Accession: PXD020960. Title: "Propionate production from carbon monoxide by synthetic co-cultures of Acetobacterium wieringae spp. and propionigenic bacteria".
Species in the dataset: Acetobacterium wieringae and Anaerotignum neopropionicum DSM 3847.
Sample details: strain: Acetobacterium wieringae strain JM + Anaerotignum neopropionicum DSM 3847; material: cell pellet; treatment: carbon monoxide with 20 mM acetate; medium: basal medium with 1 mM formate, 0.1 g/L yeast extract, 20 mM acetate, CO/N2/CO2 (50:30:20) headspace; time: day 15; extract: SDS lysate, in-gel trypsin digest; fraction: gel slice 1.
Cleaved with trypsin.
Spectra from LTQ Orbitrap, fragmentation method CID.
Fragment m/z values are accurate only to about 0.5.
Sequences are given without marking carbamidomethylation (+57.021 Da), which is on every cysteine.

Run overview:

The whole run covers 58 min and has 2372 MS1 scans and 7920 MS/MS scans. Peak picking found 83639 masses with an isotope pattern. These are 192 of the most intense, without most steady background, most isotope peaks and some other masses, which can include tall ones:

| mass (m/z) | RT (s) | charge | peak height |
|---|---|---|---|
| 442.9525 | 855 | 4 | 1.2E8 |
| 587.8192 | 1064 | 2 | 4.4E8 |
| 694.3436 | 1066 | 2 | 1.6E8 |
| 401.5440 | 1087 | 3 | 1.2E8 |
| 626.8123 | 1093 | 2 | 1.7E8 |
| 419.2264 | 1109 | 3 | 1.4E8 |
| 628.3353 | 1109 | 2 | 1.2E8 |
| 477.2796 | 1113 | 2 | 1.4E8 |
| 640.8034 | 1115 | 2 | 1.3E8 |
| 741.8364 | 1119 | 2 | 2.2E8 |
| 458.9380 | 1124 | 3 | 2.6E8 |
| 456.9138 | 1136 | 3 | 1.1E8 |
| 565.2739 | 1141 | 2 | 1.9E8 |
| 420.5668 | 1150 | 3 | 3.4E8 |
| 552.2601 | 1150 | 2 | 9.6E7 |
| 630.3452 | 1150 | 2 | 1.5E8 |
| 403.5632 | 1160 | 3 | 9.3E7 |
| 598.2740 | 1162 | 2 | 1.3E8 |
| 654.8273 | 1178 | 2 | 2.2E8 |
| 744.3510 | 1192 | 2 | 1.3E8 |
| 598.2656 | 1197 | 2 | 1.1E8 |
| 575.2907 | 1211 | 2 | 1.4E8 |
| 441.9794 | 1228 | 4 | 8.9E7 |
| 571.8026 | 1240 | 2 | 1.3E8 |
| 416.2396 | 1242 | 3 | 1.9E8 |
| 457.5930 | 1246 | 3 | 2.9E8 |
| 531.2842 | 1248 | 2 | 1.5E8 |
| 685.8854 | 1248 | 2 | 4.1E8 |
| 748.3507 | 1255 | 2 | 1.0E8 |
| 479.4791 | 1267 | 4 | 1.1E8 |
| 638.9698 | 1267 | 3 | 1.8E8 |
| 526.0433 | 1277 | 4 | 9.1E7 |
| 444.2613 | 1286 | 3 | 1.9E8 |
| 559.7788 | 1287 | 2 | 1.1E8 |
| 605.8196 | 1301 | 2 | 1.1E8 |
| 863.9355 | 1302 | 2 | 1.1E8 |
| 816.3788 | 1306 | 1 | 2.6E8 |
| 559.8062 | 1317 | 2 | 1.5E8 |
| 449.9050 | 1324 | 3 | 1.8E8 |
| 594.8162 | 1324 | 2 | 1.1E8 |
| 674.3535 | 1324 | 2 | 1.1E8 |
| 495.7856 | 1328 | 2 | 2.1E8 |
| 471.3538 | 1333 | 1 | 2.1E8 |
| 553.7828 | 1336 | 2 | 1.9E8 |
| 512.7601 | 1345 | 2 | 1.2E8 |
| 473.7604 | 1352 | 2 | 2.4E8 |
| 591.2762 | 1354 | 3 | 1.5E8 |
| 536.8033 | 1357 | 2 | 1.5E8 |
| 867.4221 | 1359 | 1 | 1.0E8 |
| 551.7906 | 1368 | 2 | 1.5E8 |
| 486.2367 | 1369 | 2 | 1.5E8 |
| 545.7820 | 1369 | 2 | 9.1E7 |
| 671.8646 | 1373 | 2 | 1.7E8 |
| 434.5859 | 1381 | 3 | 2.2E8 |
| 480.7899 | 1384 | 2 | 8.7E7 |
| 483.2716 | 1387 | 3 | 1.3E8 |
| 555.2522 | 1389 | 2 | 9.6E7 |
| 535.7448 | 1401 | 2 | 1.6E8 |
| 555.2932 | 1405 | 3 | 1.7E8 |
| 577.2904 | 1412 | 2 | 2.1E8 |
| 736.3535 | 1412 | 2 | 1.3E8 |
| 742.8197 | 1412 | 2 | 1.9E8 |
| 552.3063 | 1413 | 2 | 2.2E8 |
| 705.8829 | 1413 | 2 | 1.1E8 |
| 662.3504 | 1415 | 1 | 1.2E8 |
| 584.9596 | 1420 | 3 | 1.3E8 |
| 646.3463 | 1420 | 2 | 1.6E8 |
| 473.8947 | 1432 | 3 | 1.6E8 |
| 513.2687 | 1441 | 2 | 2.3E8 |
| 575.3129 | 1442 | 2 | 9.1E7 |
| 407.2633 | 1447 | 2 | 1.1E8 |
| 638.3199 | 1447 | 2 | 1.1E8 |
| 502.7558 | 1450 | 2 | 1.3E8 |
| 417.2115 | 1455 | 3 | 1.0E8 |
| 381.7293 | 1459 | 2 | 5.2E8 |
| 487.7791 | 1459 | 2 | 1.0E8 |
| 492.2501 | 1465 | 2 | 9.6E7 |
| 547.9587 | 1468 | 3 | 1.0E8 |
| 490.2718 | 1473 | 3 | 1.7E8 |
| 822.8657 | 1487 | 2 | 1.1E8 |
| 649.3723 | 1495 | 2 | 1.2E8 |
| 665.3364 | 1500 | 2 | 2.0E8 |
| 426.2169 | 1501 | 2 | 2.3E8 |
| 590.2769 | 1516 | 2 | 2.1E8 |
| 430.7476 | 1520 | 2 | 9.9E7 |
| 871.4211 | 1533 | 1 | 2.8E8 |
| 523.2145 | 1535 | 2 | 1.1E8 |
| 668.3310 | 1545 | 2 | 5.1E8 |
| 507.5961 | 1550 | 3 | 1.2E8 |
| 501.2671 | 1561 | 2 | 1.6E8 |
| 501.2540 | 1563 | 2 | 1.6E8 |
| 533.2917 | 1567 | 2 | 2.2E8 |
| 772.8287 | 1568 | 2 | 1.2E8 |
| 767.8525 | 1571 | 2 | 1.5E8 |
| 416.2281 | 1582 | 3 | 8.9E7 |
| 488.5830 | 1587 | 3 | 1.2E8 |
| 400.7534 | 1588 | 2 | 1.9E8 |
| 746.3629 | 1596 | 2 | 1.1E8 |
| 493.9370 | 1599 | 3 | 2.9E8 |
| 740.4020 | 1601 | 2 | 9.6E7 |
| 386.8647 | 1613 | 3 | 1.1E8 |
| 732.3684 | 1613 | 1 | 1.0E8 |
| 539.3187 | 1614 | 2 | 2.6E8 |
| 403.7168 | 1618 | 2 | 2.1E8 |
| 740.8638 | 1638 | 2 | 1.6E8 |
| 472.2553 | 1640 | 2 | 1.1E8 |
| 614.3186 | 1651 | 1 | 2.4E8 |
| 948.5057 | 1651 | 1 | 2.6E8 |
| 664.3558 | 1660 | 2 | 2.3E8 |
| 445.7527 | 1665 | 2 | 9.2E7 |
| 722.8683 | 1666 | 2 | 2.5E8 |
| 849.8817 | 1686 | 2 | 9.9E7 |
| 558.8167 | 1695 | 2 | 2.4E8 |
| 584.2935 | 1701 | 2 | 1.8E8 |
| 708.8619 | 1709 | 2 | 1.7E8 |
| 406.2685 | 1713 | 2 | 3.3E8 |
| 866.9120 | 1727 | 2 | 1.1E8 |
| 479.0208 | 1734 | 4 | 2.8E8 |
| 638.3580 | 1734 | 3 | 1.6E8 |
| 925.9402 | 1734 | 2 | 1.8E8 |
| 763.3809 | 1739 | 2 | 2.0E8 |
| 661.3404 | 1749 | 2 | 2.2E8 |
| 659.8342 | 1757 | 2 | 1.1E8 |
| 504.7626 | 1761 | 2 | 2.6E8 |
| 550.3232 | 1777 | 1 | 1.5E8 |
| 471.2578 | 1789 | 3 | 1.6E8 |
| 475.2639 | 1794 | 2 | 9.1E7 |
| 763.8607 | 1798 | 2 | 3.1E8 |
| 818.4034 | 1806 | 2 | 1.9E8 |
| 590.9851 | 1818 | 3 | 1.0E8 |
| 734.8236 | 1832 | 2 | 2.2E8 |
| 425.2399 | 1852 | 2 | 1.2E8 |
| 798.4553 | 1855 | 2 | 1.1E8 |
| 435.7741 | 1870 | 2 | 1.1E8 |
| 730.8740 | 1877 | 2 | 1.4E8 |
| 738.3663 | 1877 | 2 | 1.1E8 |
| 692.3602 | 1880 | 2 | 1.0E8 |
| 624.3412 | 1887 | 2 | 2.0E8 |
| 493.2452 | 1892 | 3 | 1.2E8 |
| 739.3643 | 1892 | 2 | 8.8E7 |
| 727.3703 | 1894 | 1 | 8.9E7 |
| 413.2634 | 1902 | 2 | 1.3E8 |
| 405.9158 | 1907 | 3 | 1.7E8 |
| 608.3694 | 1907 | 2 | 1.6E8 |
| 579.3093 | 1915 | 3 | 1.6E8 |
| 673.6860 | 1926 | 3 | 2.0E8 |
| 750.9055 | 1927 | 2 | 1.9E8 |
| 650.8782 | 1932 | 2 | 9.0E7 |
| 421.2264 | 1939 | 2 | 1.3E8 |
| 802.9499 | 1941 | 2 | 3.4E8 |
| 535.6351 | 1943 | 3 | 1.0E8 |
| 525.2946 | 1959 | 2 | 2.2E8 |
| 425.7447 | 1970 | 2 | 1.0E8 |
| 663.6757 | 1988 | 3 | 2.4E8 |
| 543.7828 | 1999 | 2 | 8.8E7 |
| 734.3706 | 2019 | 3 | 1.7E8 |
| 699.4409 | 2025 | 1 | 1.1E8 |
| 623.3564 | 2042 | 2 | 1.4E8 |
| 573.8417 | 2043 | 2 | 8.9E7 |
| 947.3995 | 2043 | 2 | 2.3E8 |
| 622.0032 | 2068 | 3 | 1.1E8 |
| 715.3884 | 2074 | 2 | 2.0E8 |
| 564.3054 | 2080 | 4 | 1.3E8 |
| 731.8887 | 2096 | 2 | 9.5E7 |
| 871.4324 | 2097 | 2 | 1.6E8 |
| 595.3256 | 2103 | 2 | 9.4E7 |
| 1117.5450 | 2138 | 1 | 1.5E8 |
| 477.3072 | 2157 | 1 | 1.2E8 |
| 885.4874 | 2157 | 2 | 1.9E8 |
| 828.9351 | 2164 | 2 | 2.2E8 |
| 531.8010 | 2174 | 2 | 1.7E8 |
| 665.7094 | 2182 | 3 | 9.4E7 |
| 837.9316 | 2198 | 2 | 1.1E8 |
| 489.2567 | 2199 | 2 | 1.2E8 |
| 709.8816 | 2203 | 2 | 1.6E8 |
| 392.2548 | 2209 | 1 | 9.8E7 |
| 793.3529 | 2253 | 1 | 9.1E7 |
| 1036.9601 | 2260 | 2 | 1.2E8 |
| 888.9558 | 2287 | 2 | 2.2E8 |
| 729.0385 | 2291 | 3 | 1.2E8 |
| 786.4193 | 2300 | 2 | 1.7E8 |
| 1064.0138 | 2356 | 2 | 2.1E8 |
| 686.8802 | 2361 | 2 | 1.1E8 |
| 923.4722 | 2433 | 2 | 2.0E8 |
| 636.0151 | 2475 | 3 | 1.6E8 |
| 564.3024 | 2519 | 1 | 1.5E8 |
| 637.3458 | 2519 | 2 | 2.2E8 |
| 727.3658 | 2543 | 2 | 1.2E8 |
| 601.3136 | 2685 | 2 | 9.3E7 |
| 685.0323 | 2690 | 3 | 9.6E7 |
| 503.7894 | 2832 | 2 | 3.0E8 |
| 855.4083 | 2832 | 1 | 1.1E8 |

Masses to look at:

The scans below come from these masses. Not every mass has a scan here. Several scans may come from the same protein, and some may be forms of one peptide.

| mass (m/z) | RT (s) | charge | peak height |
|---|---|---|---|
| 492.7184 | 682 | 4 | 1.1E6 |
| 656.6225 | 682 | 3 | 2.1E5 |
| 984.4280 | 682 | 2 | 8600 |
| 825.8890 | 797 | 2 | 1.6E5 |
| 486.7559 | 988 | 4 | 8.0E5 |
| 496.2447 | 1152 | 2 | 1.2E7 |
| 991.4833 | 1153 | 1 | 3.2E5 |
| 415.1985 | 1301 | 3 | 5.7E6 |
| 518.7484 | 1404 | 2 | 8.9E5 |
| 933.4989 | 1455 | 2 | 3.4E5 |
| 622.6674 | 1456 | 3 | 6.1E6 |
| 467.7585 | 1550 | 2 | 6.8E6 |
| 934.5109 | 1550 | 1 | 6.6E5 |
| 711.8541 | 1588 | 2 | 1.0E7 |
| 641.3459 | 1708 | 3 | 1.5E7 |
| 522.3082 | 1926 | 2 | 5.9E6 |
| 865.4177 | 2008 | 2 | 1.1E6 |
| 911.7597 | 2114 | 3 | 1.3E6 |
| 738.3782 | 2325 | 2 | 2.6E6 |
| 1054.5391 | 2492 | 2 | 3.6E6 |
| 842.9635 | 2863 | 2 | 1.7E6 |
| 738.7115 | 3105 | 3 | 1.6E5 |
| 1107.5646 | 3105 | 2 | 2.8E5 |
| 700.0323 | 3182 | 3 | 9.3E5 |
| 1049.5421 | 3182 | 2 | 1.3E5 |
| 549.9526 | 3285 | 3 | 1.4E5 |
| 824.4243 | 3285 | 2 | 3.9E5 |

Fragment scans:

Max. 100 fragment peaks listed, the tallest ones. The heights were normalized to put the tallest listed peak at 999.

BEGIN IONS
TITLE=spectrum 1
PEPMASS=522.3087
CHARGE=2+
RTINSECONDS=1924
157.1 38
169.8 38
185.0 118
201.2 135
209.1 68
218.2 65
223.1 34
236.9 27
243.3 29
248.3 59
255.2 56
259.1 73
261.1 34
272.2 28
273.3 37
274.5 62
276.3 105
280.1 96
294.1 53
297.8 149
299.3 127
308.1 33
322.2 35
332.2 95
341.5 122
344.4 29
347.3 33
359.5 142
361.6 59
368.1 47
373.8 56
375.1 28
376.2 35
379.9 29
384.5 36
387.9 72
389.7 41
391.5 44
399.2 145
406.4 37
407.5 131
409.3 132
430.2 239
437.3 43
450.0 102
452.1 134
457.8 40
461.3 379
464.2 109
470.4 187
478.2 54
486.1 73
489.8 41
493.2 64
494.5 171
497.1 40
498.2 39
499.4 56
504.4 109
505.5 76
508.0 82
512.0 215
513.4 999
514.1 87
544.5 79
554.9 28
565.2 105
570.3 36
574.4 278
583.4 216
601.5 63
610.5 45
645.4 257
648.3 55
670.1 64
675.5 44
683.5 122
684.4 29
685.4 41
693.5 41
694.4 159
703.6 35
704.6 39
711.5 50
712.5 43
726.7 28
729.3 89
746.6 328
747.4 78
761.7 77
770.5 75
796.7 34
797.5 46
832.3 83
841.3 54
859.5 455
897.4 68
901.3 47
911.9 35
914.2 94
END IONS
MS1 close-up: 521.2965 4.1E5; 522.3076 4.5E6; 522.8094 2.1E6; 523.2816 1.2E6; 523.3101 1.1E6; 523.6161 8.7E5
Potential peptides:
- ALLTALENAK: 0.99
From: Pyruvate:ferredoxin oxidoreductase (nifJ_1, A0A136WID6, Anaerotignum neopropionicum)
What each peak is:
y2: 218.2
y3: 332.2
y4: 461.3
y5: 574.4
y6: 645.4
y7: 746.6
y8: 859.5
b2: 185.0
b4: 399.2
b5: 470.4
b6: 583.4
y2-NH3: 201.2
b7-H2O: 694.4
a2: 157.1
precursor-H2O²⁺: 513.4

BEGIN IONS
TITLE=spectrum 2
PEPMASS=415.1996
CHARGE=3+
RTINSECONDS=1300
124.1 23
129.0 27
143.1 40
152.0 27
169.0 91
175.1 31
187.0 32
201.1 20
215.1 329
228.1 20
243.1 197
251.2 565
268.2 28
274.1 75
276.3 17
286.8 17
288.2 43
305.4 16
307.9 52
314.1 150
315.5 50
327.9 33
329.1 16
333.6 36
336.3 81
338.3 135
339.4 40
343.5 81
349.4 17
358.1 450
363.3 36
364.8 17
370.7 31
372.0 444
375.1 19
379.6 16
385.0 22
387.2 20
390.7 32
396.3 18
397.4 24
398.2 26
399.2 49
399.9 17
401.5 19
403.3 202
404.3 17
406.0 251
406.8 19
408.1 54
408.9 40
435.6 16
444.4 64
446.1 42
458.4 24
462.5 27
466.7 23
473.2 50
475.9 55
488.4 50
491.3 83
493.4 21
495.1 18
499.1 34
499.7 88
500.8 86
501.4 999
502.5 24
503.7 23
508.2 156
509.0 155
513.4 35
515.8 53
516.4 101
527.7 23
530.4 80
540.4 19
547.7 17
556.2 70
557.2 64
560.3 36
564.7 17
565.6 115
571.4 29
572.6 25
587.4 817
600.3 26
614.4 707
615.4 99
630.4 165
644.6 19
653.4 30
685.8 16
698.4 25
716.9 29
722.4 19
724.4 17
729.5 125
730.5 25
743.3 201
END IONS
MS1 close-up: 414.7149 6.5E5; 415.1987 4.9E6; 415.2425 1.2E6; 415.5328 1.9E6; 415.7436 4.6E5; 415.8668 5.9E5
Potential peptides:
- MHDMDIPASVK: 0.99
From: D-3-phosphoglycerate dehydrogenase (LNN31_03640, A0ABY6HJ54, Acetobacterium wieringae)
What each peak is:
y5: 501.4
y5²⁺: 251.2
y6: 614.4
y7: 729.5
b5: 630.4
b6: 743.3
b9²⁺: 499.7
y5+i: 502.5
y6+i: 615.4
y7+i: 730.5

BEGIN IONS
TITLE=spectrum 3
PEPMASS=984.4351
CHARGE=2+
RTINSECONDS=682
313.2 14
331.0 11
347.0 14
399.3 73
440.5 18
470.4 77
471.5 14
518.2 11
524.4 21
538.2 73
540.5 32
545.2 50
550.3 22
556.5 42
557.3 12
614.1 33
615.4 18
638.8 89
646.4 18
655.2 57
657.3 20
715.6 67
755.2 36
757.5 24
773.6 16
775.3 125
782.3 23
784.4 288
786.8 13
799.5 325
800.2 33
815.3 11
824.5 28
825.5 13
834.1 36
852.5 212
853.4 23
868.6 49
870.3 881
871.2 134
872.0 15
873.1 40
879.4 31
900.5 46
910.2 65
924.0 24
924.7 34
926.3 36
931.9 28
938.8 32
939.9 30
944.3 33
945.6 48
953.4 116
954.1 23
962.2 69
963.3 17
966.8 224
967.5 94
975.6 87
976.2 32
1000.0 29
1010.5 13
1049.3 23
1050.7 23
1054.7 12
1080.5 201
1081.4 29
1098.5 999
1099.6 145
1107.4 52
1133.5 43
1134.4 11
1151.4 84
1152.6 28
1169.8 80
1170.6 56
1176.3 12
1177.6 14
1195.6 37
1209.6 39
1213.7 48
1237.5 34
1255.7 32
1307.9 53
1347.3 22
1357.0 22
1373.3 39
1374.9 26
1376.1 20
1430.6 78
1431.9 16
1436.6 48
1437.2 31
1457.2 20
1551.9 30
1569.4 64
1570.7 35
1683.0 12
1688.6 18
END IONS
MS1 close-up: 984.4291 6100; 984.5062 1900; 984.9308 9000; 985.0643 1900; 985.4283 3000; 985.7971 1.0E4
Potential peptides:
- ITADHGCDPTTPSTDHSR: 0.99
From: Phosphopentomutase (deoB, A0A136WBJ8, Anaerotignum neopropionicum)
What each peak is:
y3: 399.3
y7: 799.5
y8: 900.5
y10: 1098.5
y11: 1213.7
y13: 1430.6
y14²⁺: 784.4
b5: 538.2
b7: 755.2
b8: 870.3
y7-NH3: 782.3
y10-H2O: 1080.5
y11-H2O: 1195.6
y14-H2O²⁺: 775.3
b8-H2O: 852.5
b11-H2O: 1151.4
b14-H2O: 1436.6
precursor-H2O²⁺: 975.6
b8-H2O+i: 853.4
b8+i: 871.2
y10+i: 1099.6

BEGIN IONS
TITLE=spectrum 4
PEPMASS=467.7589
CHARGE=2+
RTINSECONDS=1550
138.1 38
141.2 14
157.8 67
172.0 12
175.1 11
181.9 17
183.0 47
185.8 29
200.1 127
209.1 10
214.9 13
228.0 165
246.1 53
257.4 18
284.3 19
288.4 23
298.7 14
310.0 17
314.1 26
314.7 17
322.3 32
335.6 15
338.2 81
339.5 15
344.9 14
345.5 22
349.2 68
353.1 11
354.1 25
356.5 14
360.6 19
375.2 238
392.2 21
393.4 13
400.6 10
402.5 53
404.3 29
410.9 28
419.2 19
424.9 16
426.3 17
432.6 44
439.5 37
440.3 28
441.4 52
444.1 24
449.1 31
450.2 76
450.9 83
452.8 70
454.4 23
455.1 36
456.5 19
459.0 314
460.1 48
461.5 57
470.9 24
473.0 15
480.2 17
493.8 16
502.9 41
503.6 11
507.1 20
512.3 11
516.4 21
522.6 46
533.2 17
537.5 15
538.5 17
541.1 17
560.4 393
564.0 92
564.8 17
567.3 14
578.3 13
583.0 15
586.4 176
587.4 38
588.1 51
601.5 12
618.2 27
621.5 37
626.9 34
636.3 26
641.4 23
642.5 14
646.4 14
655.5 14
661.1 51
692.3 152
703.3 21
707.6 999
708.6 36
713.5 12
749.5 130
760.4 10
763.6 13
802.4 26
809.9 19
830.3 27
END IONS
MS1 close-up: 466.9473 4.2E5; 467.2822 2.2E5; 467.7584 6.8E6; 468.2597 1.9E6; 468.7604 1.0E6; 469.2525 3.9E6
Potential peptides:
- NLFGQTVR: 0.85
From: Pyruvate:ferredoxin oxidoreductase (nifJ_1, A0A136WID6, Anaerotignum neopropionicum)
What each peak is:
y5: 560.4
y6: 707.6
b2: 228.0
y7-H2O: 802.4
a2: 200.1
b3 or y3: 375.2
precursor-H2O²⁺: 459.0
y6+i: 708.6

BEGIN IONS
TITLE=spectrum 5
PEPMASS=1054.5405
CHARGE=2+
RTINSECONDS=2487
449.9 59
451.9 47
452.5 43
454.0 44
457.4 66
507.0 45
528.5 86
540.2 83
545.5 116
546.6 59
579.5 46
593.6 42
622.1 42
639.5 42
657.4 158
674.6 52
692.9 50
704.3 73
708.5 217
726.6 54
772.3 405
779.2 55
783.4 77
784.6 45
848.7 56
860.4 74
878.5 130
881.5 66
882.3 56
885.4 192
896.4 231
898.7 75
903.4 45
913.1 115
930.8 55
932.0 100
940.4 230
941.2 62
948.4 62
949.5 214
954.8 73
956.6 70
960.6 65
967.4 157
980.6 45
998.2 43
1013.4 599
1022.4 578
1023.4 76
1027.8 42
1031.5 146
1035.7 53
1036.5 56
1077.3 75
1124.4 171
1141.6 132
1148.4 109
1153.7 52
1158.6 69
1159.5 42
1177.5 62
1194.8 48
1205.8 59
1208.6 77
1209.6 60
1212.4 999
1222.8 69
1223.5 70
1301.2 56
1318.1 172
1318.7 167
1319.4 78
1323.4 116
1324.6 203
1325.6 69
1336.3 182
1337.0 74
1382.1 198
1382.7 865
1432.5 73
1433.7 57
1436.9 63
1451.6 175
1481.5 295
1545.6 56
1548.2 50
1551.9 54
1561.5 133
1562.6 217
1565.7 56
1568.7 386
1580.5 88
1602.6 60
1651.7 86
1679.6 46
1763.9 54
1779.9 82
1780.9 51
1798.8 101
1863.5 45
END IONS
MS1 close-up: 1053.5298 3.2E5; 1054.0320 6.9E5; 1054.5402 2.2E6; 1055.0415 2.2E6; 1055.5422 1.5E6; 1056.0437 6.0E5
Potential peptides: no confident match

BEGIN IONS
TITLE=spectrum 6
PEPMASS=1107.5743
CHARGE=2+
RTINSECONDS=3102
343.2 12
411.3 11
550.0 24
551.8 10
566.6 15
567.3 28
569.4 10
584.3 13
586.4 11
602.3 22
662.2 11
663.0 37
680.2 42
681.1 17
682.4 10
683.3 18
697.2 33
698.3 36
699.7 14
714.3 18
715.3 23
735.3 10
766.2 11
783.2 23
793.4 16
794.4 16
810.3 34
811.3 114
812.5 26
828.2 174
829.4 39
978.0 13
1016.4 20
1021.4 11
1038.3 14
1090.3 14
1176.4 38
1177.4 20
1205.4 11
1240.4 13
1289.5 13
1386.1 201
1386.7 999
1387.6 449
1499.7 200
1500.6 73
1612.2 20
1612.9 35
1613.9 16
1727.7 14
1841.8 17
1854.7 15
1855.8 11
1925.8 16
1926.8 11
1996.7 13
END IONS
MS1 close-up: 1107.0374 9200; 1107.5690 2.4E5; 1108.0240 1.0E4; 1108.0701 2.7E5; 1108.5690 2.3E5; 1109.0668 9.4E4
Potential peptides:
- MQLNDLLPLCDDEALLAAAK: 0.90
From: Pyruvate:ferredoxin oxidoreductase (nifJ_1, A0A136WID6, Anaerotignum neopropionicum)
What each peak is:
y10: 1016.4
y11: 1176.4
y13: 1386.7
y14: 1499.7
y15: 1612.9
b5: 602.3
b6: 715.3
b7: 828.2
b6-H2O: 697.2
b6-NH3: 698.3
b7-H2O: 810.3
b7-NH3: 811.3
b7+i: 829.4
y11+i: 1177.4
y13+i: 1387.6
y14+i: 1500.6
y15+i: 1613.9

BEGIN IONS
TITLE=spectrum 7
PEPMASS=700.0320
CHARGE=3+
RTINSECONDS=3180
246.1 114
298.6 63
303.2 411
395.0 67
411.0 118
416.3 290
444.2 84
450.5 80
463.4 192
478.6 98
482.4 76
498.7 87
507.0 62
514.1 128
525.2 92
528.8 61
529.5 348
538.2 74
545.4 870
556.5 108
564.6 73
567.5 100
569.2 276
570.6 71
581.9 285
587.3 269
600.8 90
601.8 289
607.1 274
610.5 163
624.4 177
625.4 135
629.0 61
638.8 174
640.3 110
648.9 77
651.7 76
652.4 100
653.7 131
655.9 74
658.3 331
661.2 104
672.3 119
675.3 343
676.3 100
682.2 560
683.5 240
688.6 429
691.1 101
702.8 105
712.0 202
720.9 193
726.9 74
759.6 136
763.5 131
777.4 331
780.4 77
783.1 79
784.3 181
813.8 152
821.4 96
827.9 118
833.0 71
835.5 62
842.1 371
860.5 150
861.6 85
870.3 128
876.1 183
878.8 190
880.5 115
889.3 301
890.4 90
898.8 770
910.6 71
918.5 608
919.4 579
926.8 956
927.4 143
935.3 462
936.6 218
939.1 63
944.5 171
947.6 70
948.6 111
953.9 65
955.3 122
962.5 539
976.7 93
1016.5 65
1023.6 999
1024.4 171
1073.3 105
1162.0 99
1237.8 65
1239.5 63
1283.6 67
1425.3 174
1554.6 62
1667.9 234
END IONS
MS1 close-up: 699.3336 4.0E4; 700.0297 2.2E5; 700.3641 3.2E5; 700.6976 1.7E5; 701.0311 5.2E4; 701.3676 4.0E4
Potential peptides:
- KTFADLGQTISDYLELGAR: 0.99
From: Phosphopentomutase (deoB, A0A136WBJ8, Anaerotignum neopropionicum)
What each peak is:
y2: 246.1
y3: 303.2
y4: 416.3
y5: 545.4
y6: 658.3
y7: 821.4
y8: 936.6
y9: 1023.6
y10²⁺: 569.2
y11: 1237.8
y12²⁺: 683.5
y17²⁺: 935.3
b10²⁺: 538.2
b11²⁺: 581.9
b13²⁺: 720.9
b14²⁺: 777.4
b15²⁺: 842.1
b16²⁺: 898.8
b17²⁺: 927.4
y11-H2O²⁺: 610.5
y14-H2O²⁺: 759.6
b9-H2O: 944.5
b10-H2O²⁺: 529.5
b15-H2O²⁺: 833.0
y13²⁺ or b13-H2O²⁺: 712.0
b9 or b18²⁺: 962.5
y9+i: 1024.4

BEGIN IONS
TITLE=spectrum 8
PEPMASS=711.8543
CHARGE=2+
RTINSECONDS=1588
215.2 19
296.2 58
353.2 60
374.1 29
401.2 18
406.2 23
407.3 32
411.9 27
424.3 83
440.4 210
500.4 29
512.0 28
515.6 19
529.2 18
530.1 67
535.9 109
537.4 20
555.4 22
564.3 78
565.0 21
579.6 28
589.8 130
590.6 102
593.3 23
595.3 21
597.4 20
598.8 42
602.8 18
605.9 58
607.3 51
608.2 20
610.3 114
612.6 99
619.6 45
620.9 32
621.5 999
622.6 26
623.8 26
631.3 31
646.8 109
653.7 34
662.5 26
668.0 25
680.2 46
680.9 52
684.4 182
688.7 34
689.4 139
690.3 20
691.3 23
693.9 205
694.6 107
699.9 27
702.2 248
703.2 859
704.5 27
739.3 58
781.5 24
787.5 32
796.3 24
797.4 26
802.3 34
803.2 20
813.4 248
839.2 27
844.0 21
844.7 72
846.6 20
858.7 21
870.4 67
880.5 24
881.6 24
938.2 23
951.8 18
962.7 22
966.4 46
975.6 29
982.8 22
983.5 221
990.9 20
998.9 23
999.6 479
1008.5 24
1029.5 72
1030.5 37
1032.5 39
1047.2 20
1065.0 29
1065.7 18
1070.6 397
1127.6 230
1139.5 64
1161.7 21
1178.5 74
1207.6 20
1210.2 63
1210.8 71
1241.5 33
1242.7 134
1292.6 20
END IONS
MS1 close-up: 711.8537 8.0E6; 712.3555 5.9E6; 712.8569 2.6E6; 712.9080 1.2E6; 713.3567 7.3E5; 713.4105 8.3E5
Potential peptides:
- VIARPFEGEAGNY: 0.99
From: Phosphopentomutase (deoB, A0A136WBJ8, Anaerotignum neopropionicum)
What each peak is:
y2: 296.2
y3: 353.2
y4: 424.3
y6: 610.3
y7: 739.3
y9: 983.5
y10: 1139.5
b4: 440.4
b5: 537.4
b6: 684.4
b7: 813.4
b9: 999.6
b10: 1070.6
b10²⁺: 535.9
b11: 1127.6
b12²⁺: 621.5
y4-H2O: 406.2
y6-NH3: 593.3
precursor-H2O²⁺: 703.2

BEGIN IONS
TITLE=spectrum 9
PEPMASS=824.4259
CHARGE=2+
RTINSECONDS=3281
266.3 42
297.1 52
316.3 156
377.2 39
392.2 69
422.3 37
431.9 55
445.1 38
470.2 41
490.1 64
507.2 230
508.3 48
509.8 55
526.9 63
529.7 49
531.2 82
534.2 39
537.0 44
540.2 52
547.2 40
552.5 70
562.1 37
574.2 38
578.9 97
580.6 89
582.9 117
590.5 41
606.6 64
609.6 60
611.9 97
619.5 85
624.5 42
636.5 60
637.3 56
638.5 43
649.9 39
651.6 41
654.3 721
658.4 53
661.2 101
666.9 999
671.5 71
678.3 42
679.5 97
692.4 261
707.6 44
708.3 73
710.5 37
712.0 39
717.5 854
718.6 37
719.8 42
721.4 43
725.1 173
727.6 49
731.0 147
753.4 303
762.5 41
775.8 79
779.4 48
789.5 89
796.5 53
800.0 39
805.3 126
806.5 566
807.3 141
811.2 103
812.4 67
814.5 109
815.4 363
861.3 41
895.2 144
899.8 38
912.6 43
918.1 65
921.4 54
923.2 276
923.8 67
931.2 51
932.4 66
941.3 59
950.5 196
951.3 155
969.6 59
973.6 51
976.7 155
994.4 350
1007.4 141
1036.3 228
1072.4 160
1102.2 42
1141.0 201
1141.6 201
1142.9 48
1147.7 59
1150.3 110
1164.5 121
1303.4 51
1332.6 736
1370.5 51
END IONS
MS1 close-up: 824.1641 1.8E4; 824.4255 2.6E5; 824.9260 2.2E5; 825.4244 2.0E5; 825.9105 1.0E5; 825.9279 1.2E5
Potential peptides:
- DVTPAQIVAVFDNMK: 0.99
From: Pyruvate:ferredoxin oxidoreductase (nifJ_1, A0A136WID6, Anaerotignum neopropionicum)
What each peak is:
y3: 392.2
y4: 507.2
y5: 654.3
y6: 753.4
y8: 923.2
y9: 1036.3
y10: 1164.5
y10²⁺: 582.9
y12: 1332.6
y12²⁺: 666.9
y13²⁺: 717.5
b3: 316.3
b7: 725.1
b9: 895.2
b10: 994.4
b11: 1141.6
b13: 1370.5
y4-NH3: 490.1
precursor-H2O²⁺: 815.4
y4+i: 508.3

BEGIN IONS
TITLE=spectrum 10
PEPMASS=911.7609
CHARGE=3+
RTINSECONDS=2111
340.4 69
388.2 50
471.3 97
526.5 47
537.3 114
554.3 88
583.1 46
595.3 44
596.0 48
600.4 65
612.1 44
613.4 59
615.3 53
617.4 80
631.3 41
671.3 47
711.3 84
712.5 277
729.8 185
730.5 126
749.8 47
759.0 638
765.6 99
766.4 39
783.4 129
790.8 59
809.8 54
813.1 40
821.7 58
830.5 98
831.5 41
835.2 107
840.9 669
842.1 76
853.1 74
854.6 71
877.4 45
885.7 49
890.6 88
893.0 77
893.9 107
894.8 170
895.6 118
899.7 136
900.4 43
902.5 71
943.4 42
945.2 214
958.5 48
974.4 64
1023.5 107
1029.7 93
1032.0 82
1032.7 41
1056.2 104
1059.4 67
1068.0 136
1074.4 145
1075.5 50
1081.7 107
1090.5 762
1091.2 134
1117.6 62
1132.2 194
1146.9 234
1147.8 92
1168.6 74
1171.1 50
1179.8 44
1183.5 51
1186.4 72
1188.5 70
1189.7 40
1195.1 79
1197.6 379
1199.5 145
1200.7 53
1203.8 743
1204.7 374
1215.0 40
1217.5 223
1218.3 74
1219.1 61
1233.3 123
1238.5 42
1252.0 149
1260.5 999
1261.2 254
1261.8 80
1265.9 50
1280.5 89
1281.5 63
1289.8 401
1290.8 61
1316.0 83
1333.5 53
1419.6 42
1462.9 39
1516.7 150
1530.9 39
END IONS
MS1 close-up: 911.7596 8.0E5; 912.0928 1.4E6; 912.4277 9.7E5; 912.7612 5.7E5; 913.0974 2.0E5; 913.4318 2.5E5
Potential peptides:
- NVINIPHLGASTPESEENCAEMAIH: 0.99
From: D-3-phosphoglycerate dehydrogenase (LNN31_03640, A0ABY6HJ54, Acetobacterium wieringae)
What each peak is:
y4: 471.3
y6: 671.3
y8: 945.2
y9: 1074.4
y12: 1419.6
y13: 1516.7
y13²⁺: 759.0
y15²⁺: 853.1
y20²⁺: 1090.5
y21²⁺: 1146.9
y22²⁺: 1203.8
y23²⁺: 1260.5
y23³⁺: 840.9
b5: 554.3
b9: 958.5
b10: 1029.7
b12: 1217.5
b16²⁺: 830.5
b17²⁺: 894.8
b19²⁺: 1032.0
b21²⁺: 1132.2
b22²⁺: 1197.6
b23²⁺: 1233.3
b24²⁺: 1289.8
y10-NH3: 1186.4
y20-H2O²⁺: 1081.7
b5-NH3: 537.3
b12-H2O: 1199.5
b24-H2O²⁺: 1280.5
y9+i: 1075.5
b12-H2O+i: 1200.7
b12+i: 1218.3

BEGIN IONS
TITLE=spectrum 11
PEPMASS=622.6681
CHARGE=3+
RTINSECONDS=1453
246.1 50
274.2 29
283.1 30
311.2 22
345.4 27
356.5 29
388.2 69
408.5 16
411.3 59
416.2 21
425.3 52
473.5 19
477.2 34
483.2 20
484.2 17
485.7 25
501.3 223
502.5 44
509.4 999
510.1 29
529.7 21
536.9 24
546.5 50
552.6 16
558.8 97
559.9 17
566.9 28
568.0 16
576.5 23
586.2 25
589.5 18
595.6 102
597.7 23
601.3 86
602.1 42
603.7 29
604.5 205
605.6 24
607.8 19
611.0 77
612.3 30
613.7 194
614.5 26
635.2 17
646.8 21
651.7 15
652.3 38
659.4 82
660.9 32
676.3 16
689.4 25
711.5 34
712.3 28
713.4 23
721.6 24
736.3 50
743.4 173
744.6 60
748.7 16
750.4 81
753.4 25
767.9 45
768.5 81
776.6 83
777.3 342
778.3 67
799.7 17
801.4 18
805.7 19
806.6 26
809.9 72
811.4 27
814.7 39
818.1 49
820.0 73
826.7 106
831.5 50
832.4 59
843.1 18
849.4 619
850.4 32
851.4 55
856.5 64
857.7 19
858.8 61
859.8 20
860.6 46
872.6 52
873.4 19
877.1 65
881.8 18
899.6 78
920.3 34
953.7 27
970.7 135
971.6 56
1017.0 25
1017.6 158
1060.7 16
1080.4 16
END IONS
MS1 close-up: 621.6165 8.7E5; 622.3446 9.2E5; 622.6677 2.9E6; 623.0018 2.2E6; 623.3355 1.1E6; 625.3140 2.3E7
Potential peptides:
- ITVNHANVPNM[+15.9949]LGQITK: 0.99
From: D-3-phosphoglycerate dehydrogenase (LNN31_03640, A0ABY6HJ54, Acetobacterium wieringae)
What each peak is:
y5: 546.5
y6: 659.4
y7: 806.6
y9: 1017.6
y9²⁺: 509.4
y10²⁺: 558.8
y14²⁺: 777.3
y15²⁺: 826.7
b7: 750.4
b8: 849.4
b11²⁺: 604.5
b11-H2O²⁺: 595.6
b8+i: 850.4

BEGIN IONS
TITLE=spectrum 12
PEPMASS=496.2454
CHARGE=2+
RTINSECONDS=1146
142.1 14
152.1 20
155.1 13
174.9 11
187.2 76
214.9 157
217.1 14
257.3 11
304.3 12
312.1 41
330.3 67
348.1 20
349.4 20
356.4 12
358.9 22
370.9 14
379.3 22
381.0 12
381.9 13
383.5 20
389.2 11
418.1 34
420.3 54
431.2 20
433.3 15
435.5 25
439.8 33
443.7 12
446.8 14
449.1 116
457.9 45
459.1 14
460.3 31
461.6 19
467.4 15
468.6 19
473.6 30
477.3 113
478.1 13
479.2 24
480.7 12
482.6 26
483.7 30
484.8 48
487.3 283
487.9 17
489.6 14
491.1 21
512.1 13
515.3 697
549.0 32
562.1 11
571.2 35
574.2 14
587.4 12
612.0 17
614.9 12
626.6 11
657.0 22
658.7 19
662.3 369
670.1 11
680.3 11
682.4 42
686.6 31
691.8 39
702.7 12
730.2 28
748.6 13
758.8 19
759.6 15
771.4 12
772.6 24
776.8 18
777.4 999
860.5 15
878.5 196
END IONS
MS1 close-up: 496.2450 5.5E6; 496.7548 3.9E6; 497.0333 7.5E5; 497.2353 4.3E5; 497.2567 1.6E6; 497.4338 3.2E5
Potential peptides:
- ITDFPNER: 0.99
From: D-3-phosphoglycerate dehydrogenase (LNN31_03640, A0ABY6HJ54, Acetobacterium wieringae)
What each peak is:
y3: 418.1
y4: 515.3
y5: 662.3
y6: 777.4
y7: 878.5
y7²⁺: 439.8
b2: 214.9
b3: 330.3
b4: 477.3
b3-H2O: 312.1
a2: 187.2
a4: 449.1
precursor-H2O²⁺: 487.3
b4+i: 478.1

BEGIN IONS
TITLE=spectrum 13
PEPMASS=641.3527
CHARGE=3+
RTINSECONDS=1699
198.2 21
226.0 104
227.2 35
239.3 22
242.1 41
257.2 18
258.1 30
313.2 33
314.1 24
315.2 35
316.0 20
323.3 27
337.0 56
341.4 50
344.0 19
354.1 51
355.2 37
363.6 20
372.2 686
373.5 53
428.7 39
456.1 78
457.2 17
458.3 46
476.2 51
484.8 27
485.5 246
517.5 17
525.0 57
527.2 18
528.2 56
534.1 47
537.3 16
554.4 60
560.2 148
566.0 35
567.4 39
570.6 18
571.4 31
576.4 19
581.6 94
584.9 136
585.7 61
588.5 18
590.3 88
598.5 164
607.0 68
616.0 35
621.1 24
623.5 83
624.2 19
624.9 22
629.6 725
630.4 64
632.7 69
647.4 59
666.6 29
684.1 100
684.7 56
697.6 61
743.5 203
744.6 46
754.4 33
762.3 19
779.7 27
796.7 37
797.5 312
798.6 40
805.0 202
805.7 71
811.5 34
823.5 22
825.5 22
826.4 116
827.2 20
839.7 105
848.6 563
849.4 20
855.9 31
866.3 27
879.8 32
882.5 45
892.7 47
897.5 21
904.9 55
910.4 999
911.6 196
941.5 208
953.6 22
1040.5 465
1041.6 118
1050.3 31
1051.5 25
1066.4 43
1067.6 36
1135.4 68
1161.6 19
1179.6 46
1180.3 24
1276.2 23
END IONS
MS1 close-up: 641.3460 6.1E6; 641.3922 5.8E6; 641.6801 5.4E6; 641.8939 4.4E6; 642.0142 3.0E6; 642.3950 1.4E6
Potential peptides: unassigned

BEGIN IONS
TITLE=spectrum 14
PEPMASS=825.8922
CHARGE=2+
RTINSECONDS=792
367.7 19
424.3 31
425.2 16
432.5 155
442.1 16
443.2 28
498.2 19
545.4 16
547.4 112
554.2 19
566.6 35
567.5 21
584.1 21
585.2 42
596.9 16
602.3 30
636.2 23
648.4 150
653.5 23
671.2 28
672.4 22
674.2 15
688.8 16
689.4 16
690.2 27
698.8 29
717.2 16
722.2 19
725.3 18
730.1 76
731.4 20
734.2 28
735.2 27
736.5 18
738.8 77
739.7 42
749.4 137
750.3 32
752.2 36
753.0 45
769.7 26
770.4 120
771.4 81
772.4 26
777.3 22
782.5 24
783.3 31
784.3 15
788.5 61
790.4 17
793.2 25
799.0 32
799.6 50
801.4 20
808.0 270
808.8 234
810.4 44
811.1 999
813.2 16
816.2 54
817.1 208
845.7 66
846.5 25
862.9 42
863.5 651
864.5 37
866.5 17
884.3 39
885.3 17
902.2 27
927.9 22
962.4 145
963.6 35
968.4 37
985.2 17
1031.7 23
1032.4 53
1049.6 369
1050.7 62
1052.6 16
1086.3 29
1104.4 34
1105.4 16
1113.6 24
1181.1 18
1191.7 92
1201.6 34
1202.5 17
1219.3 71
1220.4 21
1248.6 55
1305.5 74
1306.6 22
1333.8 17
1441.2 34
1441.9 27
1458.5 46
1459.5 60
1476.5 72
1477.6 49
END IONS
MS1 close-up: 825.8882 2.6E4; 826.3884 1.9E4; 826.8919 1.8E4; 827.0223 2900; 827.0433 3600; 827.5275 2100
Potential peptides: unassigned

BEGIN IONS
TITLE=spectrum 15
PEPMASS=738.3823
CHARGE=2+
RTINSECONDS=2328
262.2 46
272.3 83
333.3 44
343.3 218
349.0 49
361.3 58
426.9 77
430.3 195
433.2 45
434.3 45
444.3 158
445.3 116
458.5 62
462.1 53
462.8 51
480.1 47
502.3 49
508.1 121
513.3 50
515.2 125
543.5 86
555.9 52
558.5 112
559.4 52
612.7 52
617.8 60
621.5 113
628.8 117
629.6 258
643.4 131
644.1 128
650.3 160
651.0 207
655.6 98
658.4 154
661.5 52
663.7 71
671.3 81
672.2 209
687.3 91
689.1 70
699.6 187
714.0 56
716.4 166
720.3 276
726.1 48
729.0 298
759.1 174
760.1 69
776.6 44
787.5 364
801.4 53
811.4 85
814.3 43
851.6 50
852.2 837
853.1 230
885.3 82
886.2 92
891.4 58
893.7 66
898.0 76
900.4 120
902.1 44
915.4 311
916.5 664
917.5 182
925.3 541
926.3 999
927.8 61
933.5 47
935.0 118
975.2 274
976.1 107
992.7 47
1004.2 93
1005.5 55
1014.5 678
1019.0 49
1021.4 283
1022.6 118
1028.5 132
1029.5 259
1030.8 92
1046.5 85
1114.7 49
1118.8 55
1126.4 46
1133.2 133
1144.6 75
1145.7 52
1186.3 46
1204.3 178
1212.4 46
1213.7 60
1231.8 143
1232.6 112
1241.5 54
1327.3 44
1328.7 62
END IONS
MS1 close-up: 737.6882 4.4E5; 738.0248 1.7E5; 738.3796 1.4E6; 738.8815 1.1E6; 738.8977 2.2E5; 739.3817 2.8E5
Potential peptides:
- SFGGINLEDISAPR: 0.99
From: NAD-dependent malic enzyme (CLNEO_13330, A0A136WFM9, Anaerotignum neopropionicum)
What each peak is:
y2: 272.3
y3: 343.3
y4: 430.3
y5: 543.5
y6: 658.4
y7: 787.5
y8: 900.4
y9: 1014.5
y9²⁺: 508.1
y12: 1241.5
y12²⁺: 621.5
b9: 933.5
b10: 1046.5
b5-H2O: 444.3
b7-H2O: 671.3
b8-NH3: 801.4
b9-H2O: 915.4
b9-NH3: 916.5
b10-H2O: 1028.5
b10-NH3: 1029.5
a5: 434.3
b9-NH3+i: 917.5

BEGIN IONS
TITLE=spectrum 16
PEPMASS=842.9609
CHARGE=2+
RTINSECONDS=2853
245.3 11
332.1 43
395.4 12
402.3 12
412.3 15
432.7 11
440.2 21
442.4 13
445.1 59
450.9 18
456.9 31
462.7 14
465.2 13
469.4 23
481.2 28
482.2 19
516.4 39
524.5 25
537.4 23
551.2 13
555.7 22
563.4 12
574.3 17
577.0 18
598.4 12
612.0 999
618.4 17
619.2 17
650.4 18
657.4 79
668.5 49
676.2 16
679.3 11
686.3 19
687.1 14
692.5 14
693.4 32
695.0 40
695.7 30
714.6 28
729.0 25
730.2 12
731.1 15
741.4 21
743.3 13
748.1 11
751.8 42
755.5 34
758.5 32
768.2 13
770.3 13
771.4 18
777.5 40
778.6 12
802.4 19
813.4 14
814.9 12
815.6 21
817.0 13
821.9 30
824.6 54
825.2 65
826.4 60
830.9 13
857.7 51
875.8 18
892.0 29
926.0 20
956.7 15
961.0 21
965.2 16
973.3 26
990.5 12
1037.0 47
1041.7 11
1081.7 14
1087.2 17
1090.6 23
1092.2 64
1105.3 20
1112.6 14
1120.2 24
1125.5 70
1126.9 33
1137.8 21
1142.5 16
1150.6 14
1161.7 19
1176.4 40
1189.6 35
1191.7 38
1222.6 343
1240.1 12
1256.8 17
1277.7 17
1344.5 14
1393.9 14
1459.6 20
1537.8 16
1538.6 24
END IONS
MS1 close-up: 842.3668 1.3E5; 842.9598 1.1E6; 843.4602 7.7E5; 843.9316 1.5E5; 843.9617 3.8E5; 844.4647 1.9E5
Potential peptides:
- DFSLPPTGPTILDLAK: 0.99
From: Phosphopentomutase (deoB, A0A136WBJ8, Anaerotignum neopropionicum)
What each peak is:
y12: 1222.6
y12²⁺: 612.0
y13²⁺: 668.5
b6: 657.4
b7: 758.5
b8: 815.6
y7-H2O: 755.5
b3-H2O: 332.1
b4-H2O: 445.1

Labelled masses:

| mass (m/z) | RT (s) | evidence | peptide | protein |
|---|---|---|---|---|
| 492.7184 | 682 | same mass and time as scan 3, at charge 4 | ITADHGCDPTTPSTDHSR | deoB |
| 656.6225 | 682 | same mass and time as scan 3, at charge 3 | ITADHGCDPTTPSTDHSR | deoB |
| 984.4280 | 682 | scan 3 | ITADHGCDPTTPSTDHSR | deoB |
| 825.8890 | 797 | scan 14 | unknown | - |
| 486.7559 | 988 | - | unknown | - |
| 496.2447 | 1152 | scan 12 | ITDFPNER | D-3-phosphoglycerate dehydrogenase (A0ABY6HJ54) |
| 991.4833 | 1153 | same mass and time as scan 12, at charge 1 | ITDFPNER | D-3-phosphoglycerate dehydrogenase (A0ABY6HJ54) |
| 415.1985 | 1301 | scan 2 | MHDMDIPASVK | D-3-phosphoglycerate dehydrogenase (A0ABY6HJ54) |
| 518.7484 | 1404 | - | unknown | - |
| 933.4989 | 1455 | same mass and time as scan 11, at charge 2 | ITVNHANVPNM[+15.9949]LGQITK | D-3-phosphoglycerate dehydrogenase (A0ABY6HJ54) |
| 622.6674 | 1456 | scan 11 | ITVNHANVPNM[+15.9949]LGQITK | D-3-phosphoglycerate dehydrogenase (A0ABY6HJ54) |
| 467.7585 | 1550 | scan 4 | NLFGQTVR | Pyruvate:ferredoxin oxidoreductase (A0A136WID6) |
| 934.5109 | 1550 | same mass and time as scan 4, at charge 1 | NLFGQTVR | Pyruvate:ferredoxin oxidoreductase (A0A136WID6) |
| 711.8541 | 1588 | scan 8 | VIARPFEGEAGNY | deoB |
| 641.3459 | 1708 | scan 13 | unknown | - |
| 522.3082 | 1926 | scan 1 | ALLTALENAK | Pyruvate:ferredoxin oxidoreductase (A0A136WID6) |
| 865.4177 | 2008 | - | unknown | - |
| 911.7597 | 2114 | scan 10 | NVINIPHLGASTPESEENCAEMAIH | D-3-phosphoglycerate dehydrogenase (A0ABY6HJ54) |
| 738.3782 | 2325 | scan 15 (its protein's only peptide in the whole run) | SFGGINLEDISAPR | NAD-dependent malic enzyme (A0A136WFM9) (rests on one peptide) |
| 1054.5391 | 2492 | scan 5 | unknown | - |
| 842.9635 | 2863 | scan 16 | DFSLPPTGPTILDLAK | deoB |
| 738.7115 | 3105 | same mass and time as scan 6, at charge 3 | MQLNDLLPLCDDEALLAAAK | Pyruvate:ferredoxin oxidoreductase (A0A136WID6) |
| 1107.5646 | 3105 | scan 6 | MQLNDLLPLCDDEALLAAAK | Pyruvate:ferredoxin oxidoreductase (A0A136WID6) |
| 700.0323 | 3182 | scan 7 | KTFADLGQTISDYLELGAR | deoB |
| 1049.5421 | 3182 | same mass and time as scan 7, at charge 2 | KTFADLGQTISDYLELGAR | deoB |
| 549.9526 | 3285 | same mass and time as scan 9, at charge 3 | DVTPAQIVAVFDNMK | Pyruvate:ferredoxin oxidoreductase (A0A136WID6) |
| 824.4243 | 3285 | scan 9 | DVTPAQIVAVFDNMK | Pyruvate:ferredoxin oxidoreductase (A0A136WID6) |

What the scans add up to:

- Scans 1, 4, 6 and 9: 4 peptides of Pyruvate:ferredoxin oxidoreductase (nifJ_1, A0A136WID6, Anaerotignum neopropionicum). These scans cover residues 51-58, 369-383, 894-913 and 931-940 of its 1177 residues.
- Scans 2, 10, 11 and 12: 4 peptides of D-3-phosphoglycerate dehydrogenase (LNN31_03640, A0ABY6HJ54, Acetobacterium wieringae). These scans cover residues 42-52, 253-260, 266-290 and 321-337 of its 389 residues.
- Scans 3, 7, 8 and 16: 4 peptides of Phosphopentomutase (deoB, A0A136WBJ8, Anaerotignum neopropionicum). These scans cover residues 193-205, 213-228, 323-340 and 362-380 of its 392 residues.